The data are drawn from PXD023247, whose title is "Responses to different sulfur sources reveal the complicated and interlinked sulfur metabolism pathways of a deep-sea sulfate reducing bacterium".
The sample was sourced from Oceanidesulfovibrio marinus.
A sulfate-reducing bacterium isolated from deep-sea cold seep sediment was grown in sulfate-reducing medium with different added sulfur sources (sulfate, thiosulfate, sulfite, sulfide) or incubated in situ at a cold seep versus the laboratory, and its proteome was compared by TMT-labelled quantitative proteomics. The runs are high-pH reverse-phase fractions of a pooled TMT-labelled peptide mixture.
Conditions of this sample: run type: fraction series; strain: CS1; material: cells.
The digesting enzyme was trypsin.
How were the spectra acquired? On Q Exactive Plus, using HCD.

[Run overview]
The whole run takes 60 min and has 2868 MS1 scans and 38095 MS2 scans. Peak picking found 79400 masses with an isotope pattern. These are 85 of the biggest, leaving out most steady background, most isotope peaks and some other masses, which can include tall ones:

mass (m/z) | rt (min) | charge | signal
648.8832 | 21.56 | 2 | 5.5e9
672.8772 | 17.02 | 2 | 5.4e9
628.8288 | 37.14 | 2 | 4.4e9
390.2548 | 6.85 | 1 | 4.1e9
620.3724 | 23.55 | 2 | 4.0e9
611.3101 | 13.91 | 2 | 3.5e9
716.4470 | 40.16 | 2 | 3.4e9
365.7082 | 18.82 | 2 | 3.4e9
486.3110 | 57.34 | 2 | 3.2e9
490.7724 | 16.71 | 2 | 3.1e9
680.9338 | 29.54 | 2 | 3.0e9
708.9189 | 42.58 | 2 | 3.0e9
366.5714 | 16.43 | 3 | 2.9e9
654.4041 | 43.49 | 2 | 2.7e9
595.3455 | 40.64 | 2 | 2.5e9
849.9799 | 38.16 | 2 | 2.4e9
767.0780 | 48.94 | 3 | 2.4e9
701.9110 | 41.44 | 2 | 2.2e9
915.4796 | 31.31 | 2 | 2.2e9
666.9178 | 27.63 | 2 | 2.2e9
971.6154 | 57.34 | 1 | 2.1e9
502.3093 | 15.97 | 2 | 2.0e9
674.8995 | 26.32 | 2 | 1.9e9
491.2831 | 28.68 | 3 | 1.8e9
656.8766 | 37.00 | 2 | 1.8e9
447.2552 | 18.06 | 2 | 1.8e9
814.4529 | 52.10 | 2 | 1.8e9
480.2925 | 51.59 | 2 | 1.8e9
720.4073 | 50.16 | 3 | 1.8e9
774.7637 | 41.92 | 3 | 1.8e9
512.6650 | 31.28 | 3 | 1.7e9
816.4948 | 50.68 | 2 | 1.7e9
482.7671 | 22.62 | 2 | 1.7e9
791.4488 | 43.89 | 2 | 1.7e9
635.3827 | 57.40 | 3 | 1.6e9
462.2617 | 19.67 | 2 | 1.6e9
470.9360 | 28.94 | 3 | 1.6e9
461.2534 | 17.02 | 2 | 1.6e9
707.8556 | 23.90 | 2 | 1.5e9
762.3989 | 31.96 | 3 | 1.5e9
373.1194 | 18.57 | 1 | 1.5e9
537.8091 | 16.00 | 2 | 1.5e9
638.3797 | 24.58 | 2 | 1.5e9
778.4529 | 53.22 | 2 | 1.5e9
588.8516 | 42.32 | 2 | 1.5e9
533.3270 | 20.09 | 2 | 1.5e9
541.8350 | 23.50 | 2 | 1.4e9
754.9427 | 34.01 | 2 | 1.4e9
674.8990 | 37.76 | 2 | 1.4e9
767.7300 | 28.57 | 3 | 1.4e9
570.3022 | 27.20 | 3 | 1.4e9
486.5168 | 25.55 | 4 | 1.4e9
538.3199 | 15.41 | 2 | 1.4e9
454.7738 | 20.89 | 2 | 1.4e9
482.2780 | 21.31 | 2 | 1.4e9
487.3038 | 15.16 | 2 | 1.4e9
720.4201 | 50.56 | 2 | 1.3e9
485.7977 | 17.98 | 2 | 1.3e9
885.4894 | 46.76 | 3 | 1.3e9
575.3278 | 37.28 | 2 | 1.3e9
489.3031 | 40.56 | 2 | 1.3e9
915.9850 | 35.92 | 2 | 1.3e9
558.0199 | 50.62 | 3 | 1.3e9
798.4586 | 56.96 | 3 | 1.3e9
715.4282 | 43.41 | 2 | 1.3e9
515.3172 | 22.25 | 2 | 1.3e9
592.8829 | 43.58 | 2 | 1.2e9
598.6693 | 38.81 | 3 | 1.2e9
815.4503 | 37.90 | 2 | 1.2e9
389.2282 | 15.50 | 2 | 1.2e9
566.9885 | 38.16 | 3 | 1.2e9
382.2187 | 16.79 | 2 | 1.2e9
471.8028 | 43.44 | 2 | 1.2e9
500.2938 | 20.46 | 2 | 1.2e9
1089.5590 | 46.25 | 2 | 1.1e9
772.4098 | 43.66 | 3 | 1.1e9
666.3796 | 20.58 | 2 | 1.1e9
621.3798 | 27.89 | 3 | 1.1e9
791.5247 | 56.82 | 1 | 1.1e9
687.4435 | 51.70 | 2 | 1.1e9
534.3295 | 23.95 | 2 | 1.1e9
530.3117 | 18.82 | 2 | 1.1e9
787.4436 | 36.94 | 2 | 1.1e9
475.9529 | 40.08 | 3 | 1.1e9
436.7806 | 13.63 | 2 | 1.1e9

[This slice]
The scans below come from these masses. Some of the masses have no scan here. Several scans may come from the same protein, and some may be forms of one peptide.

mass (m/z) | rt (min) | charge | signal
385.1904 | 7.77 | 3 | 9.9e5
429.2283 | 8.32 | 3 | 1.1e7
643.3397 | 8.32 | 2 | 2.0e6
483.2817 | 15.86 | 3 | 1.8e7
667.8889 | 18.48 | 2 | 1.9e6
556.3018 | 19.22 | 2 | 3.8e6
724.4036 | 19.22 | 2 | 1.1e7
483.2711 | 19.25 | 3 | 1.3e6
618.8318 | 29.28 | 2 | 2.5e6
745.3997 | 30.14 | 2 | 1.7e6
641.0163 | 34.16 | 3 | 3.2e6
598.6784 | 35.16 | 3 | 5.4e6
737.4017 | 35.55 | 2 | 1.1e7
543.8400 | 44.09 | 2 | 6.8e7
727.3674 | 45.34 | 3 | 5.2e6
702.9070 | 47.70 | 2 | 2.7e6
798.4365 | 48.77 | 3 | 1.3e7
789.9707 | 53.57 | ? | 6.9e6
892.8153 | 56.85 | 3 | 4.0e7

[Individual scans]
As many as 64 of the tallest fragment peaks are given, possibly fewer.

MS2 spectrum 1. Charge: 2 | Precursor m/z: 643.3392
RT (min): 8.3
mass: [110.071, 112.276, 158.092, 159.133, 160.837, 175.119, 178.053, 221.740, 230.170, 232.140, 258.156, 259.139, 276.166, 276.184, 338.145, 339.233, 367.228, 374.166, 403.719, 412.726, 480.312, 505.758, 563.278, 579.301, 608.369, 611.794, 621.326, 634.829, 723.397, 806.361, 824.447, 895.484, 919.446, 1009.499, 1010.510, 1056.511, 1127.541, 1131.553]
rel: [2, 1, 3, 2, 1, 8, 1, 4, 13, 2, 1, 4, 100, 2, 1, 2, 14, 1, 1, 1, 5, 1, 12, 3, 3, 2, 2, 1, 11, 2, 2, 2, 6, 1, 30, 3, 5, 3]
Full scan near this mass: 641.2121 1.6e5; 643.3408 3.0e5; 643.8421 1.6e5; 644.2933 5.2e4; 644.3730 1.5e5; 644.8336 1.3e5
Likeliest peptide: [TMT6plex]-HIQDTADTR
Confidence: very strong, 99%
Protein: Restriction endonuclease subunit R (E8L03_10900, A0ABX6NGR6)
Interpreted peaks:
110.07	imm(H)
158.09	y1-NH3
175.12	y1
230.17	cleaved tag
258.16	y2-H2O
259.14	y2-NH3
276.17	y2
339.23	a1
367.23	b1
374.17	y3-NH3
403.72	b5-H2O²⁺
412.73	b5²⁺
480.31	b2
505.76	b7²⁺
563.28	y5
608.37	b3
634.83	precursor-NH3²⁺
723.40	b4
806.36	y7
824.45	b5
895.48	b6
919.45	y8
1010.51	b7

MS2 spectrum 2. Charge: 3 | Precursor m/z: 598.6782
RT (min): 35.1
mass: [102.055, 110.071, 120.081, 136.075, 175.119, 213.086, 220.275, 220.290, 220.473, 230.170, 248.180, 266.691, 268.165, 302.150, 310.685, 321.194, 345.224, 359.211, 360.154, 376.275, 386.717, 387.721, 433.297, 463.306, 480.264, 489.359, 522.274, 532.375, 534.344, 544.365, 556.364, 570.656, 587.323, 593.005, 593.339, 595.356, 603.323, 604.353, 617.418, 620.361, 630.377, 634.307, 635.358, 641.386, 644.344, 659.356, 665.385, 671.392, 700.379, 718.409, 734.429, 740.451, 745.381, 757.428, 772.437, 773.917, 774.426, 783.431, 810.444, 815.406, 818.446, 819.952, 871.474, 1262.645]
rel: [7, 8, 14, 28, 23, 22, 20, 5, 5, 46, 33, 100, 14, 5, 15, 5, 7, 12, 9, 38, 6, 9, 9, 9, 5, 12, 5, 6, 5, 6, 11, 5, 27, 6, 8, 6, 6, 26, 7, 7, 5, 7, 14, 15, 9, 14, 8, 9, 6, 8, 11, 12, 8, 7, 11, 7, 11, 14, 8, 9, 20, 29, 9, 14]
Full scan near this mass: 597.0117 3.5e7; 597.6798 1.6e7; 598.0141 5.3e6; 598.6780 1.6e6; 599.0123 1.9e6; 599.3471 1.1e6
Likeliest peptide: [TMT6plex]-ELDGINLYDK[TMT6plex]R
Confidence: very strong, 99%
Protein: Restriction endonuclease subunit R (E8L03_10900, A0ABX6NGR6)
Interpreted peaks:
102.06	imm(E)
136.08	imm(Y)
175.12	y1
230.17	cleaved tag
266.69	y2²⁺
359.21	b1
532.38	y2
587.32	b3
593.01	precursor-NH3³⁺
593.34	precursor-NH3³⁺+i
604.35	y8²⁺
630.38	y3-NH3
644.34	b4
718.41	y10²⁺
757.43	b5
871.47	b6
1262.65	b9

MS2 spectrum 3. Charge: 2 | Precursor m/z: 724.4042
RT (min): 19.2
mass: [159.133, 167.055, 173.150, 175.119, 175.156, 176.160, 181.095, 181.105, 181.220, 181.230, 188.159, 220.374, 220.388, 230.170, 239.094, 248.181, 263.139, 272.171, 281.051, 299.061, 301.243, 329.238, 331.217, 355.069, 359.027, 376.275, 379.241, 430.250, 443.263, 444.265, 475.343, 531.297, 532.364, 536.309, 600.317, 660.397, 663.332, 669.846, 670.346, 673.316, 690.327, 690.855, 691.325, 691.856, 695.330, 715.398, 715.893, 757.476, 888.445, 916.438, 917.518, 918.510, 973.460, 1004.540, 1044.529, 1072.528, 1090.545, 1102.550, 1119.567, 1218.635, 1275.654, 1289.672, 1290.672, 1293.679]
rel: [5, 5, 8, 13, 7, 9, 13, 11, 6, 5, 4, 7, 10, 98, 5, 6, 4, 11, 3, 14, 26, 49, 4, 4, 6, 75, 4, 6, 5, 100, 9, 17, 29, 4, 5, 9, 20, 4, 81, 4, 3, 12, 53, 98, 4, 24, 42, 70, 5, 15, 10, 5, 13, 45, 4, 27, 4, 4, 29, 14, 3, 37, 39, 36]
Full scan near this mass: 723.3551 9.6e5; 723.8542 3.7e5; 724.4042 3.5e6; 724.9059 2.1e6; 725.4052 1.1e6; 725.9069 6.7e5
Likeliest peptide: [TMT6plex]-VDSC[Carbamidomethyl]PQGVK[TMT6plex]
Confidence: very strong, 99%
Protein: ATP-binding cassette domain-containing protein (E8L03_09030, A0ABX6NEN2)
Interpreted peaks:
230.17	cleaved tag
301.24	a1
329.24	b1
376.28	y1
379.24	y5²⁺
444.27	b2
475.34	y2
531.30	b3
532.36	y3
663.33	a4
673.32	b4-H2O
691.33	b4
715.40	precursor-H2O²⁺
715.89	precursor-NH3²⁺
757.48	y5
888.45	a6
916.44	b6
973.46	b7
1004.54	y7
1044.53	a8
1072.53	b8
1119.57	y8

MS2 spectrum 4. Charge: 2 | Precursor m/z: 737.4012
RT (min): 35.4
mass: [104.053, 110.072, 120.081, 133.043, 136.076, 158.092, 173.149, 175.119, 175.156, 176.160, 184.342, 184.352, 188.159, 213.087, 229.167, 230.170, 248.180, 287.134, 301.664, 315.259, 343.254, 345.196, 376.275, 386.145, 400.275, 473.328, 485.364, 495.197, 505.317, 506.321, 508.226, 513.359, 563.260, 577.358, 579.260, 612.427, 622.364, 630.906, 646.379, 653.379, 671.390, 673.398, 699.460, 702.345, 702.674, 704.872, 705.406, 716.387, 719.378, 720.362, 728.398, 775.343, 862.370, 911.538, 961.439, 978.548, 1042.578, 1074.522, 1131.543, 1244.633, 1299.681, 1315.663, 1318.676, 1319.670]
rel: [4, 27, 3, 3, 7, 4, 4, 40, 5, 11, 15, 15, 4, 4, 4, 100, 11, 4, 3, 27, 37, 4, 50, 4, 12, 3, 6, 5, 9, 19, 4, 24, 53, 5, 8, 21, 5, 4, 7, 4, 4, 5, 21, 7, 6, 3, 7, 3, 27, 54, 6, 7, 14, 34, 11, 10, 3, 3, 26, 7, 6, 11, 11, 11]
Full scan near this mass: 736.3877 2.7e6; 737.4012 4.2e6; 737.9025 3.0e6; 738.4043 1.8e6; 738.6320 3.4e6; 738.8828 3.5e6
Likeliest peptide: [TMT6plex]-IGLVSPDMQER
Confidence: very strong, 99%
Protein: ATP-binding cassette domain-containing protein (E8L03_09030, A0ABX6NEN2)
Interpreted peaks:
104.05	imm(M)
158.09	y1-NH3
175.12	y1
213.09	internal-PD
230.17	cleaved tag
287.13	y2-NH3
315.26	a1
343.25	b1
400.28	b2
485.36	a3
513.36	b3
563.26	y4
612.43	b4
699.46	b5
728.40	precursor-H2O²⁺
775.34	y6
862.37	y7
911.54	b7
961.44	y8
1042.58	b8
1074.52	y9
1131.54	y10
1299.68	b10

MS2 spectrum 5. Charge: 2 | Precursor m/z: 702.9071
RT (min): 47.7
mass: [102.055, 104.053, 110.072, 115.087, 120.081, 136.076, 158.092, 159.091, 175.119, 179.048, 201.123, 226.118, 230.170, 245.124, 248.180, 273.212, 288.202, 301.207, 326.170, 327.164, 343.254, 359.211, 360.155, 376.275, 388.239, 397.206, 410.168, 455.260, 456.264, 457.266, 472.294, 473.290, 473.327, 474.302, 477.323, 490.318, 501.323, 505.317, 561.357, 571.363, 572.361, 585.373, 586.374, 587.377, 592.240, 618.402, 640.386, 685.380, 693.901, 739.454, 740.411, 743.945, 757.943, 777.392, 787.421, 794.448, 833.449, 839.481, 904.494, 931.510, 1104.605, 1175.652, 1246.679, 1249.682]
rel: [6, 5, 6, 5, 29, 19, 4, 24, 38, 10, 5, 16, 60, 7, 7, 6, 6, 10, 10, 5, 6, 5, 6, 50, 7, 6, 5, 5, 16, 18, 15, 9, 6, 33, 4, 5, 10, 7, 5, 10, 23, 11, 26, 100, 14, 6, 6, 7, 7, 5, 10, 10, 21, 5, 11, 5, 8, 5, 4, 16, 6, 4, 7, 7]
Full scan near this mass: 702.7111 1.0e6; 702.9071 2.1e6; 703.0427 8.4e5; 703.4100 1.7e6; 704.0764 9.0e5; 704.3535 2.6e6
Likeliest peptide: [TMT6plex]-ASLAPFDVLSR
Confidence: very strong, 99%
Protein: ATP-binding cassette domain-containing protein (E8L03_09030, A0ABX6NEN2)
Interpreted peaks:
120.08	imm(F)
158.09	y1-NH3
175.12	y1
230.17	cleaved tag
245.12	y2-NH3
273.21	a1
301.21	b1
360.16	internal-PFD
388.24	b2
473.33	a3
474.30	y4
501.32	b3
572.36	b4
693.90	precursor-H2O²⁺
833.45	y7
904.49	y8
931.51	b7
1104.61	y10

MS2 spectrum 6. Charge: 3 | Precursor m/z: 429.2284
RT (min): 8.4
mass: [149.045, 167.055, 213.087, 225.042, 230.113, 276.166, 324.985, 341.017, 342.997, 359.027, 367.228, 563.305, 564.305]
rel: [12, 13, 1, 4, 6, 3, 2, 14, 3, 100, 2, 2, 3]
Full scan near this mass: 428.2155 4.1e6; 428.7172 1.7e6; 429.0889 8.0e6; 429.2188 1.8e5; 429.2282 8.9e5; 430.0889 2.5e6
Likeliest peptide: [TMT6plex]-HIQDTADTR
Confidence: strong, 90%
Protein: Restriction endonuclease subunit R (E8L03_10900, A0ABX6NGR6)
Interpreted peaks:
276.17	y2
367.23	b1

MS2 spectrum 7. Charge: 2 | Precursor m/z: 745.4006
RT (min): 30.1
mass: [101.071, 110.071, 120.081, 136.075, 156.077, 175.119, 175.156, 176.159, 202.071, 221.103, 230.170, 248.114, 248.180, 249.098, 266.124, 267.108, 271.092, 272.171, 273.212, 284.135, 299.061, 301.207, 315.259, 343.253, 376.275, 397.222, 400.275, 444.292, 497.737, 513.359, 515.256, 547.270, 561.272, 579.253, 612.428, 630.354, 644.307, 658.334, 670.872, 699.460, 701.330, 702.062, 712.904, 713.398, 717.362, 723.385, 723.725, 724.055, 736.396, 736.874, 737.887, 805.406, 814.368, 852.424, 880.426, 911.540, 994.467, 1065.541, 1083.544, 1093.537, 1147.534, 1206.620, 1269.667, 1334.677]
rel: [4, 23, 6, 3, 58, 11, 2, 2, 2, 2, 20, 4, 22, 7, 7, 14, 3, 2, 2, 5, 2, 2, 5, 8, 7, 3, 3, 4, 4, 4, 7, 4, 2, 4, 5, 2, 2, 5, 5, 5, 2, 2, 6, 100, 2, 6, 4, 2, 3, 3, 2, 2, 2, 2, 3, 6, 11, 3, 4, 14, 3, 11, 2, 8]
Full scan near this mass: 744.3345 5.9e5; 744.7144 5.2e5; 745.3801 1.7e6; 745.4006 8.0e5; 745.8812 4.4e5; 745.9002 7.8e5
Compared with scan 4, this peptide measures about 16.00 Da heavier. Shared peaks include that scan's b1, b2, b3, b4, b5, b7 and y1. Shifted by that mass: that scan's y4 to 579.25, y10 to 1147.53.
Likeliest peptide: [TMT6plex]-IGLVSPDM[Oxidation]QER
Confidence: strong, 90%
Protein: ATP-binding cassette domain-containing protein (E8L03_09030, A0ABX6NEN2)
Interpreted peaks:
101.07	imm(Q)
175.12	y1
230.17	cleaved tag
315.26	a1
343.25	b1
400.28	b2
513.36	b3
515.26	y4-CH4SO
579.25	y4
612.43	b4
699.46	b5
713.40	precursor-CH4SO²⁺
736.40	precursor-H2O²⁺
814.37	y7-CH4SO
911.54	b7
1083.54	y10-CH4SO
1147.53	y10

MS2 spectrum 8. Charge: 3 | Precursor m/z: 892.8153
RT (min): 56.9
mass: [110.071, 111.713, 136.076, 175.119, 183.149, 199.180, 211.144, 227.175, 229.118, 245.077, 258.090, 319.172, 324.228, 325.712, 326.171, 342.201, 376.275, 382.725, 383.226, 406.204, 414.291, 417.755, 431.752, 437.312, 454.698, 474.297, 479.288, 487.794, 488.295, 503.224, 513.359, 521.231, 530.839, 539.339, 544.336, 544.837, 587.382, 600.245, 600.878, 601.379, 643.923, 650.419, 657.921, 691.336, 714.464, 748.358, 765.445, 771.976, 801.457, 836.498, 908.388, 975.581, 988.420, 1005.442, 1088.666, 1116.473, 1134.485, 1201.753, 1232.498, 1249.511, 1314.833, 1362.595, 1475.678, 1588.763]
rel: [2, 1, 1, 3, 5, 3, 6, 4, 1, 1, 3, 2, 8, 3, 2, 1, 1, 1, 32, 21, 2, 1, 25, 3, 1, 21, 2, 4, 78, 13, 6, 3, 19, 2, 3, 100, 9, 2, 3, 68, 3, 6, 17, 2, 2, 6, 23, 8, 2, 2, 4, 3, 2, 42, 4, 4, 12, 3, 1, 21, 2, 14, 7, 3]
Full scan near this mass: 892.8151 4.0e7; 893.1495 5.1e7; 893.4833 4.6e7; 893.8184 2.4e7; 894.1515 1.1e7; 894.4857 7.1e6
Likeliest peptide: [TMT6plex]-ALVHDPLLLLLDEPC[Carbamidomethyl]GGLDSGSR
Confidence: very strong, 99%
Protein: ATP-binding cassette domain-containing protein (E8L03_09030, A0ABX6NEN2)
Interpreted peaks:
110.07	imm(H)
175.12	y1
183.15	internal-PL-CO
199.18	internal-LL-CO
211.14	internal-PL
227.18	internal-LL
229.12	internal-LD
245.08	internal-DE
258.09	internal-PC[Carbamidomethyl]
319.17	y3
324.23	internal-PLL
325.71	b4²⁺
326.17	internal-DPL
342.20	internal-LLD
383.23	b5²⁺
406.20	y4
414.29	b2
431.75	b6²⁺
437.31	internal-PLLL
454.70	y9²⁺
479.29	b7-H2O²⁺
488.30	b7²⁺
503.22	y10²⁺
513.36	b3
521.23	y5
544.84	b8²⁺
600.25	internal-PC[Carbamidomethyl]GGLD
601.38	b9²⁺
650.42	b4
657.92	b10²⁺
691.34	y7
714.46	b11²⁺
748.36	y8
765.45	b5
771.98	b12²⁺
836.50	b13²⁺
908.39	y9
975.58	b7
988.42	y10-NH3
1005.44	y10
1088.67	b8
1116.47	y11-H2O
1134.49	y11
1201.75	b9
1249.51	y12
1314.83	b10
1362.60	y13
1475.68	y14
1588.76	y15

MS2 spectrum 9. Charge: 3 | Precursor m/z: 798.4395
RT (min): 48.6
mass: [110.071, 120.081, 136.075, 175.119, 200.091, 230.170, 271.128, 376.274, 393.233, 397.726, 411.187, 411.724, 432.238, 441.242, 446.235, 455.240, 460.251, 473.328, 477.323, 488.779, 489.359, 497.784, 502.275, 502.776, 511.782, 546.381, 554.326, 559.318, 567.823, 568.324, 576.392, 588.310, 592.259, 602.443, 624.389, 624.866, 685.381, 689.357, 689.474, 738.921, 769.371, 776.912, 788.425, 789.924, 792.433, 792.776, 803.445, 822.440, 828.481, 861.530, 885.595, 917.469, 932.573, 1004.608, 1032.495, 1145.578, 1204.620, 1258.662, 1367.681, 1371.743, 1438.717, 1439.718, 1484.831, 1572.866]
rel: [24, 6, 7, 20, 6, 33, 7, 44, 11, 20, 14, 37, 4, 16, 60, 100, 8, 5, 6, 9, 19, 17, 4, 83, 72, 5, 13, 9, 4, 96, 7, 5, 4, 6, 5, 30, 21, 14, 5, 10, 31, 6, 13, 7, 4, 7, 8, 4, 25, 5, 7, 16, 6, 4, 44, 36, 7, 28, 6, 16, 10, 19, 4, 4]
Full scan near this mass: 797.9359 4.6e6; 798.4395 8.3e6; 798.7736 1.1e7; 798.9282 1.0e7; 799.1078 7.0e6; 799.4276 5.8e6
Likeliest peptide: [TMT6plex]-QAAAGGHSLLLLDEVTQGLDR
Confidence: very strong, 99%
Protein: ATP-binding cassette domain-containing protein (E8L03_09030, A0ABX6NEN2)
Interpreted peaks:
110.07	imm(H)
175.12	y1
230.17	cleaved tag
411.72	b7²⁺
446.24	b8-H2O²⁺
455.24	b8²⁺
460.25	y4
502.78	b9-H2O²⁺
511.78	b9²⁺
559.32	b10-H2O²⁺
568.32	b10²⁺
588.31	y5
624.87	b11²⁺
685.38	b6
689.36	y6
738.92	b13²⁺
788.43	y7
792.43	precursor-H2O³⁺
803.45	b14²⁺
822.44	b7
917.47	y8
1032.50	y9
1145.58	y10
1258.66	y11
1371.74	y12
1484.83	y13
Probably co-isolated: [TMT6plex]-YGGFDGFFTK[TMT6plex], 2+, precursor 798.93. Ions: y1 376.27, y2 477.32, y3 624.39, b5 769.37, y5 828.48, y9 1204.62

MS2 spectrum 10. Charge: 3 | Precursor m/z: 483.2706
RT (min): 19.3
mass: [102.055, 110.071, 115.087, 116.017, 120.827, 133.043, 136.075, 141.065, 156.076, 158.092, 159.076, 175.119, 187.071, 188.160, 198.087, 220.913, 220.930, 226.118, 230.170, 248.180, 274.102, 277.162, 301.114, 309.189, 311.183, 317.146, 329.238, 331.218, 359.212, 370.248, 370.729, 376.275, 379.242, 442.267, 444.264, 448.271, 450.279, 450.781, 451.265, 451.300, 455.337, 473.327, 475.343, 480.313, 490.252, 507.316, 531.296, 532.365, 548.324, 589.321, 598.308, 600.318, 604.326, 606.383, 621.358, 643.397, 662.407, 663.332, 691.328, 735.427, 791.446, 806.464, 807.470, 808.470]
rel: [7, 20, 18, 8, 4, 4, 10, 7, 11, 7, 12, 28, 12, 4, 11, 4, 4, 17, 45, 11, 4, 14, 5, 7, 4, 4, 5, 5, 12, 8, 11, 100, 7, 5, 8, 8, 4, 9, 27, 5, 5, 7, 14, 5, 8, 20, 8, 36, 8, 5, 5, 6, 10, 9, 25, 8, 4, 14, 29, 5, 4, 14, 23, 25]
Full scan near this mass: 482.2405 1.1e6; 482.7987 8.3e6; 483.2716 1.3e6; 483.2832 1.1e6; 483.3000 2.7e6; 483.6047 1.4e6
The same neutral mass as scan 3, at another charge and at about the same time. Recurring here: scan 3's b1, b2, b3, b4, y1, y2, y3 and y5²⁺.
Likeliest peptide: [TMT6plex]-VDSC[Carbamidomethyl]PQGVK[TMT6plex]
Confidence: very strong, 99%
Protein: ATP-binding cassette domain-containing protein (E8L03_09030, A0ABX6NEN2)
Interpreted peaks:
133.04	imm(C(cam))
230.17	cleaved tag
329.24	b1
370.73	y5-NH3²⁺
376.28	y1
379.24	y5²⁺
444.26	b2
475.34	y2
531.30	b3
532.37	y3
643.40	y4-NH3
663.33	a4
691.33	b4

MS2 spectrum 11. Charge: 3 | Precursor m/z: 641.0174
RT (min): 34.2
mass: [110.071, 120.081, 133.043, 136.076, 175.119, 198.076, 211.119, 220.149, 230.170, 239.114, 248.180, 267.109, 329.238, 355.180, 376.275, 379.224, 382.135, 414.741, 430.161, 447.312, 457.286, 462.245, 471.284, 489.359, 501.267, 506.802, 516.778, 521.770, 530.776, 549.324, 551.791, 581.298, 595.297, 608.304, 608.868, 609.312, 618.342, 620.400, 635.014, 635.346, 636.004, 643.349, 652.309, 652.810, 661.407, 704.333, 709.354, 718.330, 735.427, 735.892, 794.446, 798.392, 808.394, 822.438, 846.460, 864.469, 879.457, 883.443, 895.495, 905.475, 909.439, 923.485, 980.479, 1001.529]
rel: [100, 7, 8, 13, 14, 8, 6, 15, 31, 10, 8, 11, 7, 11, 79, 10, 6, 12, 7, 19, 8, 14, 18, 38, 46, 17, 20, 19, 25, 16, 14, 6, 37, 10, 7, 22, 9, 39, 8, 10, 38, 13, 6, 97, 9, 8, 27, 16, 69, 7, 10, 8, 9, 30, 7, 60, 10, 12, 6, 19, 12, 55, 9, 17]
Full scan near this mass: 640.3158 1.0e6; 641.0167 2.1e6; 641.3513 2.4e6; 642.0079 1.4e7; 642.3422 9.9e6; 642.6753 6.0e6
Likeliest peptide: [TMT6plex]-RELEALATGDANYIR
Confidence: strong, 85%
Protein: Restriction endonuclease subunit R (E8L03_10900, A0ABX6NGR6)
Interpreted peaks:
136.08	imm(Y)
175.12	y1
230.17	cleaved tag
379.22	b4²⁺
414.74	b5²⁺
471.28	b6²⁺
506.80	b7²⁺
635.01	precursor-H2O³⁺
635.35	precursor-NH3³⁺
643.35	b10²⁺
735.89	b12²⁺
808.39	y7
909.44	y8
980.48	y9

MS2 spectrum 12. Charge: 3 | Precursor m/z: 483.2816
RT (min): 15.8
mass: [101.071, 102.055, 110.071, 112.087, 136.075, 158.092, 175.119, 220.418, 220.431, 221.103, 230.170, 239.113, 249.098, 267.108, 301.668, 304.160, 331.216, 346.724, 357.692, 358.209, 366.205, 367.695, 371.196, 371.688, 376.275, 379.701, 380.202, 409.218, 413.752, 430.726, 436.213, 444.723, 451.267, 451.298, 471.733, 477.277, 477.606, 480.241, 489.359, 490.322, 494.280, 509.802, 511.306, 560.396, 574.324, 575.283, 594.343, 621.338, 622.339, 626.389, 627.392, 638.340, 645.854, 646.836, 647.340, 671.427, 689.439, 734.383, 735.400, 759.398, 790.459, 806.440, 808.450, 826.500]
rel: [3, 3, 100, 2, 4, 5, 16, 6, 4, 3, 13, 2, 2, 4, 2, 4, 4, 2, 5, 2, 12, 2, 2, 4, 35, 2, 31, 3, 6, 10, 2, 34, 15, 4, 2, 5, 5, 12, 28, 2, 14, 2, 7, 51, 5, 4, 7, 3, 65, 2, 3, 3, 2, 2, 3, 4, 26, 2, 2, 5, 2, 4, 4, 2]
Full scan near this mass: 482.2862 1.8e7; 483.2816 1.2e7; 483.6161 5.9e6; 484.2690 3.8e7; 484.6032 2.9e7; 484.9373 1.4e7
Likeliest peptide: [TMT6plex]-TYQHEALK[TMT6plex]
Confidence: very strong, 99%
Protein: Restriction endonuclease subunit R (E8L03_10900, A0ABX6NGR6)
Interpreted peaks:
101.07	imm(Q)
102.06	imm(E)
110.07	imm(H)
136.08	imm(Y)
230.17	cleaved tag
239.11	internal-HE-CO
249.10	internal-HE-H2O
267.11	internal-HE
331.22	b1
371.20	b4-H2O²⁺
371.69	b4-NH3²⁺
376.28	y1
380.20	b4²⁺
413.75	y5²⁺
436.21	b5-NH3²⁺
444.72	b5²⁺
471.73	b6-NH3²⁺
477.28	precursor-H2O³⁺
477.61	precursor-NH3³⁺
480.24	b6²⁺
489.36	y2
494.28	b2
560.40	y3
594.34	a3
622.34	b3
671.43	y4-H2O
689.44	y4
759.40	b4
826.50	y5

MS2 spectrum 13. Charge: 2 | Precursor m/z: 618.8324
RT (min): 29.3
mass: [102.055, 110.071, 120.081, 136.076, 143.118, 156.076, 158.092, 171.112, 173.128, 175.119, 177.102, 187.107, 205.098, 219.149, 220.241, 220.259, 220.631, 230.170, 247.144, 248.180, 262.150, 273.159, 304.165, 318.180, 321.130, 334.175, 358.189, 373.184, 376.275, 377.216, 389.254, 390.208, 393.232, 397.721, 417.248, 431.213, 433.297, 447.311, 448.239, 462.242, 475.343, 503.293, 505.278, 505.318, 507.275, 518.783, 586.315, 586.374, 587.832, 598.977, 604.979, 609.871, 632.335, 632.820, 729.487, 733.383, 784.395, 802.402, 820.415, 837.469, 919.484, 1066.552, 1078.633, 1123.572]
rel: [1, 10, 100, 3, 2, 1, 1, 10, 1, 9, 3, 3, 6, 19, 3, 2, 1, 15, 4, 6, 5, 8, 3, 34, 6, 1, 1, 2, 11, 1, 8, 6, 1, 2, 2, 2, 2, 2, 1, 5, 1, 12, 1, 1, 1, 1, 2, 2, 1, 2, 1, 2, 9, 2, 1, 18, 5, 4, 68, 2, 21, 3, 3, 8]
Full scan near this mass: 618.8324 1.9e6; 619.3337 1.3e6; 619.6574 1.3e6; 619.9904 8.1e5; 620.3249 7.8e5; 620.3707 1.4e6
Likeliest peptide: LGFVSTELQSR
Confidence: very strong, 99%
Protein: ATP-binding cassette domain-containing protein (E8L03_09030, A0ABX6NEN2)
Interpreted peaks:
102.06	imm(E)
120.08	imm(F)
143.12	a2
158.09	y1-NH3
171.11	b2
175.12	y1
177.10	internal-GF-CO
187.11	internal-VS
205.10	internal-GF
219.15	internal-FV-CO
247.14	internal-FV
262.15	y2
304.17	internal-GFV
318.18	b3
334.18	internal-FVS
358.19	y6-H2O²⁺
373.18	y3-NH3
389.25	a4
390.21	y3
417.25	b4
431.21	internal-STEL
503.29	y4
632.34	y5
733.38	y6
802.40	y7-H2O
820.42	y7
919.48	y8
1066.55	y9
1123.57	y10

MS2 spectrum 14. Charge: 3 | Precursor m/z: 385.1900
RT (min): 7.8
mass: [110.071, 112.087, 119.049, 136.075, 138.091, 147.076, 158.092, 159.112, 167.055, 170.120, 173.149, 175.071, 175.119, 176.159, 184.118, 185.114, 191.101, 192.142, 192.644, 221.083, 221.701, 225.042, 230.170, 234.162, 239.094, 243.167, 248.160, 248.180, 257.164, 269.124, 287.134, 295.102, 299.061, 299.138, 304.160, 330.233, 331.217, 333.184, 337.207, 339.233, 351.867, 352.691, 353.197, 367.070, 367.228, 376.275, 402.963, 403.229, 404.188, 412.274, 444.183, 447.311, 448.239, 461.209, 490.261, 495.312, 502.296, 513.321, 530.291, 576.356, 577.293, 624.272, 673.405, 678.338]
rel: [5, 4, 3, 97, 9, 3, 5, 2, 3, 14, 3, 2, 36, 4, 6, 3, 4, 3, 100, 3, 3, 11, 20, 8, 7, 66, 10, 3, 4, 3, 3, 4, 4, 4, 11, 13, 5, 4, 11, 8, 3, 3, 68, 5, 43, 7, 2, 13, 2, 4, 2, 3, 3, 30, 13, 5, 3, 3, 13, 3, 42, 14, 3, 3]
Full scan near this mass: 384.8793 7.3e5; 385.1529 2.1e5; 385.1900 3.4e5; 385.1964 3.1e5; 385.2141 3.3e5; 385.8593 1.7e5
Likeliest peptide: [TMT6plex]-HYYGNDR
Confidence: very strong, 98%
Protein: Restriction endonuclease subunit R (E8L03_10900, A0ABX6NGR6)
Interpreted peaks:
110.07	imm(H)
112.09	imm(R-NH3)
136.08	imm(Y)
158.09	y1-NH3
175.12	y1
184.12	b1²⁺
230.17	cleaved tag
339.23	a1
367.23	b1
404.19	y3
444.18	y4-NH3
461.21	y4
502.30	a2
530.29	b2
624.27	y5

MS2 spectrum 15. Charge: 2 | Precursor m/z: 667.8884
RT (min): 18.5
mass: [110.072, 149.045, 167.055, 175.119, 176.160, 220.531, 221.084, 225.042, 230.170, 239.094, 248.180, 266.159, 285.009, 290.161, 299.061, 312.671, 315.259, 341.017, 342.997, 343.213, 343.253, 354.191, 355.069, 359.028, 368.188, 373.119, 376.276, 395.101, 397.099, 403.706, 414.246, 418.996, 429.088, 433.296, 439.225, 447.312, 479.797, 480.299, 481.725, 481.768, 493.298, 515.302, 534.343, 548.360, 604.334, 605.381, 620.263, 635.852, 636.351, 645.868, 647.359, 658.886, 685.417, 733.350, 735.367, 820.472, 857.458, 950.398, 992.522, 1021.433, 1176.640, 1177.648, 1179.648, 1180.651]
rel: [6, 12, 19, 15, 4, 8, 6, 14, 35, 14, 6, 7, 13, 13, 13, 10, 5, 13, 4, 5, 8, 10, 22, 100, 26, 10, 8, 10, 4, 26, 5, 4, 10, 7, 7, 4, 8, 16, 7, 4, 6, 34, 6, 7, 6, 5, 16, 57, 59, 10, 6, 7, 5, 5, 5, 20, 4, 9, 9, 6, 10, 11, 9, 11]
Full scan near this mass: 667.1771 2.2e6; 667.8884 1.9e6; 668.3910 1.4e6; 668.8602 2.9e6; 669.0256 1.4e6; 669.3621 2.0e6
Likeliest peptide: [TMT6plex]-LGDSQATGK[TMT6plex]
Confidence: strong, 90%
Protein: ATP-binding cassette domain-containing protein (E8L03_09030, A0ABX6NEN2)
Interpreted peaks:
230.17	cleaved tag
315.26	a1
343.25	b1
376.28	y1
433.30	y2
515.30	b3
534.34	y3
605.38	y4
658.89	precursor-H2O²⁺
820.47	y6
992.52	y8

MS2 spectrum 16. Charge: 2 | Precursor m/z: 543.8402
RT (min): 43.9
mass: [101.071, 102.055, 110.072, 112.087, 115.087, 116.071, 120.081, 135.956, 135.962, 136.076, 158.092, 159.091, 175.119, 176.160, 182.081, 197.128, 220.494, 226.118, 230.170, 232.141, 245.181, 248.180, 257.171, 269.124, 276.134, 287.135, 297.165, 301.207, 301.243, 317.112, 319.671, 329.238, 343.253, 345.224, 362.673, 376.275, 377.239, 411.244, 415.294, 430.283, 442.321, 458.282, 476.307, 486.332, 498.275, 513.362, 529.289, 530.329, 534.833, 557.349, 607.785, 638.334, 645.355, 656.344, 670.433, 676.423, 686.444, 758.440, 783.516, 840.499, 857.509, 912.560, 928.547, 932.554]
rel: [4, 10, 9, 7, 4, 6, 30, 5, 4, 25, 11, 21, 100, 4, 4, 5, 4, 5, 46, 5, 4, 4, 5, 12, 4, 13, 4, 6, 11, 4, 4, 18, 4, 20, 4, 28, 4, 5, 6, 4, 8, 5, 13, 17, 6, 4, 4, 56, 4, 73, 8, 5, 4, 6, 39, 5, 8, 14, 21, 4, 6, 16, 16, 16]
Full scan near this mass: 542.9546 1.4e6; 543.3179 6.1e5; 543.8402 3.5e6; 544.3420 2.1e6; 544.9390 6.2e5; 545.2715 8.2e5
Likeliest peptide: [TMT6plex]-VLDLIER
Confidence: strong, 85%
Protein: ATP-binding cassette domain-containing protein (E8L03_09030, A0ABX6NEN2)
Interpreted peaks:
102.06	imm(E)
112.09	imm(R-NH3)
158.09	y1-NH3
175.12	y1
230.17	cleaved tag
287.14	y2-NH3
301.24	a1
329.24	b1
442.32	b2
530.33	y4
534.83	precursor-H2O²⁺
557.35	b3
645.36	y5
670.43	b4
758.44	y6
783.52	b5
912.56	b6

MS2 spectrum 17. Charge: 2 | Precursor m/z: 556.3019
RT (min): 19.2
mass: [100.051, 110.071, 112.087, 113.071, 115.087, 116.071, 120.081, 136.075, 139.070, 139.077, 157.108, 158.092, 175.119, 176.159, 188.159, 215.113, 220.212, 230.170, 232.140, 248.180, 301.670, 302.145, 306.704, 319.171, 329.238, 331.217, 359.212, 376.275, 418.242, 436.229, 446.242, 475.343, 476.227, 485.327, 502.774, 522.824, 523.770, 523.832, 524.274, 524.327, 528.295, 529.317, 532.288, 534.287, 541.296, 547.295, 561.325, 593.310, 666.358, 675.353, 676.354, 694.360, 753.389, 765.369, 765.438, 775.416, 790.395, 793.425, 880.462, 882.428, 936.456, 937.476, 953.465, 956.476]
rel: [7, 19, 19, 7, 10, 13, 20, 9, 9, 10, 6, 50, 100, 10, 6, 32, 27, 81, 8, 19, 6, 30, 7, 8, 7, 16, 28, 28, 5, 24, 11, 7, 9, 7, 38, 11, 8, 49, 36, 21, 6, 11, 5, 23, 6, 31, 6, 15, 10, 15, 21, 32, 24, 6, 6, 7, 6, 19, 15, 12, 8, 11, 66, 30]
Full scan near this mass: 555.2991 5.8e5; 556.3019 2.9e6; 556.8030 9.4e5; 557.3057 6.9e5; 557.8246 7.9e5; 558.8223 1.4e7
Likeliest peptide: [TMT6plex]-ESFTVSGR
Confidence: very strong, 99%
Protein: HD domain-containing protein (E8L03_18060, A0ABX6NKQ6)
Interpreted peaks:
112.09	imm(R-NH3)
120.08	imm(F)
157.11	y1-H2O
158.09	y1-NH3
175.12	y1
215.11	y2-NH3
230.17	cleaved tag
232.14	y2
302.15	y3-NH3
319.17	y3
331.22	a1
359.21	b1
418.24	y4
446.24	b2
547.30	precursor-H2O²⁺
593.31	b3
666.36	y6
676.35	b4-H2O
694.36	b4
753.39	y7
765.44	a5
775.42	b5-H2O
793.43	b5
880.46	b6
937.48	b7

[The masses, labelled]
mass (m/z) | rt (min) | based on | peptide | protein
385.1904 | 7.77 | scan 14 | [TMT6plex]-HYYGNDR | Restriction endonuclease subunit R (A0ABX6NGR6)
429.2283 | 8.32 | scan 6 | [TMT6plex]-HIQDTADTR | Restriction endonuclease subunit R (A0ABX6NGR6)
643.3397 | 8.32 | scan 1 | [TMT6plex]-HIQDTADTR | Restriction endonuclease subunit R (A0ABX6NGR6)
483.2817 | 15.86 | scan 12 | [TMT6plex]-TYQHEALK[TMT6plex] | Restriction endonuclease subunit R (A0ABX6NGR6)
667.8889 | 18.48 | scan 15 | [TMT6plex]-LGDSQATGK[TMT6plex] | ATP-binding cassette domain-containing protein (A0ABX6NEN2)
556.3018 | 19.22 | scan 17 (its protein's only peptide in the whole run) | [TMT6plex]-ESFTVSGR | HD domain-containing protein (A0ABX6NKQ6) (rests on one peptide)
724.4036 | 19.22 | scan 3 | [TMT6plex]-VDSC[Carbamidomethyl]PQGVK[TMT6plex] | ATP-binding cassette domain-containing protein (A0ABX6NEN2)
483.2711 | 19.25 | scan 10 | [TMT6plex]-VDSC[Carbamidomethyl]PQGVK[TMT6plex] | ATP-binding cassette domain-containing protein (A0ABX6NEN2)
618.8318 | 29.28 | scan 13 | LGFVSTELQSR | ATP-binding cassette domain-containing protein (A0ABX6NEN2)
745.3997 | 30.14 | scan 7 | [TMT6plex]-IGLVSPDM[Oxidation]QER | ATP-binding cassette domain-containing protein (A0ABX6NEN2)
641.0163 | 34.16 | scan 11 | [TMT6plex]-RELEALATGDANYIR | Restriction endonuclease subunit R (A0ABX6NGR6)
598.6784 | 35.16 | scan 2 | [TMT6plex]-ELDGINLYDK[TMT6plex]R | Restriction endonuclease subunit R (A0ABX6NGR6)
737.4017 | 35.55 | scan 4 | [TMT6plex]-IGLVSPDMQER | ATP-binding cassette domain-containing protein (A0ABX6NEN2)
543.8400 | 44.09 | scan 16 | [TMT6plex]-VLDLIER | ATP-binding cassette domain-containing protein (A0ABX6NEN2)
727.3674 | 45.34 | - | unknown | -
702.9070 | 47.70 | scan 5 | [TMT6plex]-ASLAPFDVLSR | ATP-binding cassette domain-containing protein (A0ABX6NEN2)
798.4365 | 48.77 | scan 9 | [TMT6plex]-QAAAGGHSLLLLDEVTQGLDR | ATP-binding cassette domain-containing protein (A0ABX6NEN2)
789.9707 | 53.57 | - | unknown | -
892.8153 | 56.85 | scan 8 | [TMT6plex]-ALVHDPLLLLLDEPC[Carbamidomethyl]GGLDSGSR | ATP-binding cassette domain-containing protein (A0ABX6NEN2)

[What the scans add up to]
- Scans 1, 2, 6, 11, 12 and 14: 5 peptides of Restriction endonuclease subunit R (E8L03_10900, A0ABX6NGR6). These scans cover residues 6-13, 289-303, 346-356, 754-760 and 829-837 of its 878 residues.
- Scans 3, 4, 5, 7, 8, 9, 10, 13, 15 and 16: 8 peptides of ATP-binding cassette domain-containing protein (E8L03_09030, A0ABX6NEN2). These scans cover residues 89-99, 174-194, 200-206, 263-280, 371-381, 398-408 and 447-469 of its 526 residues.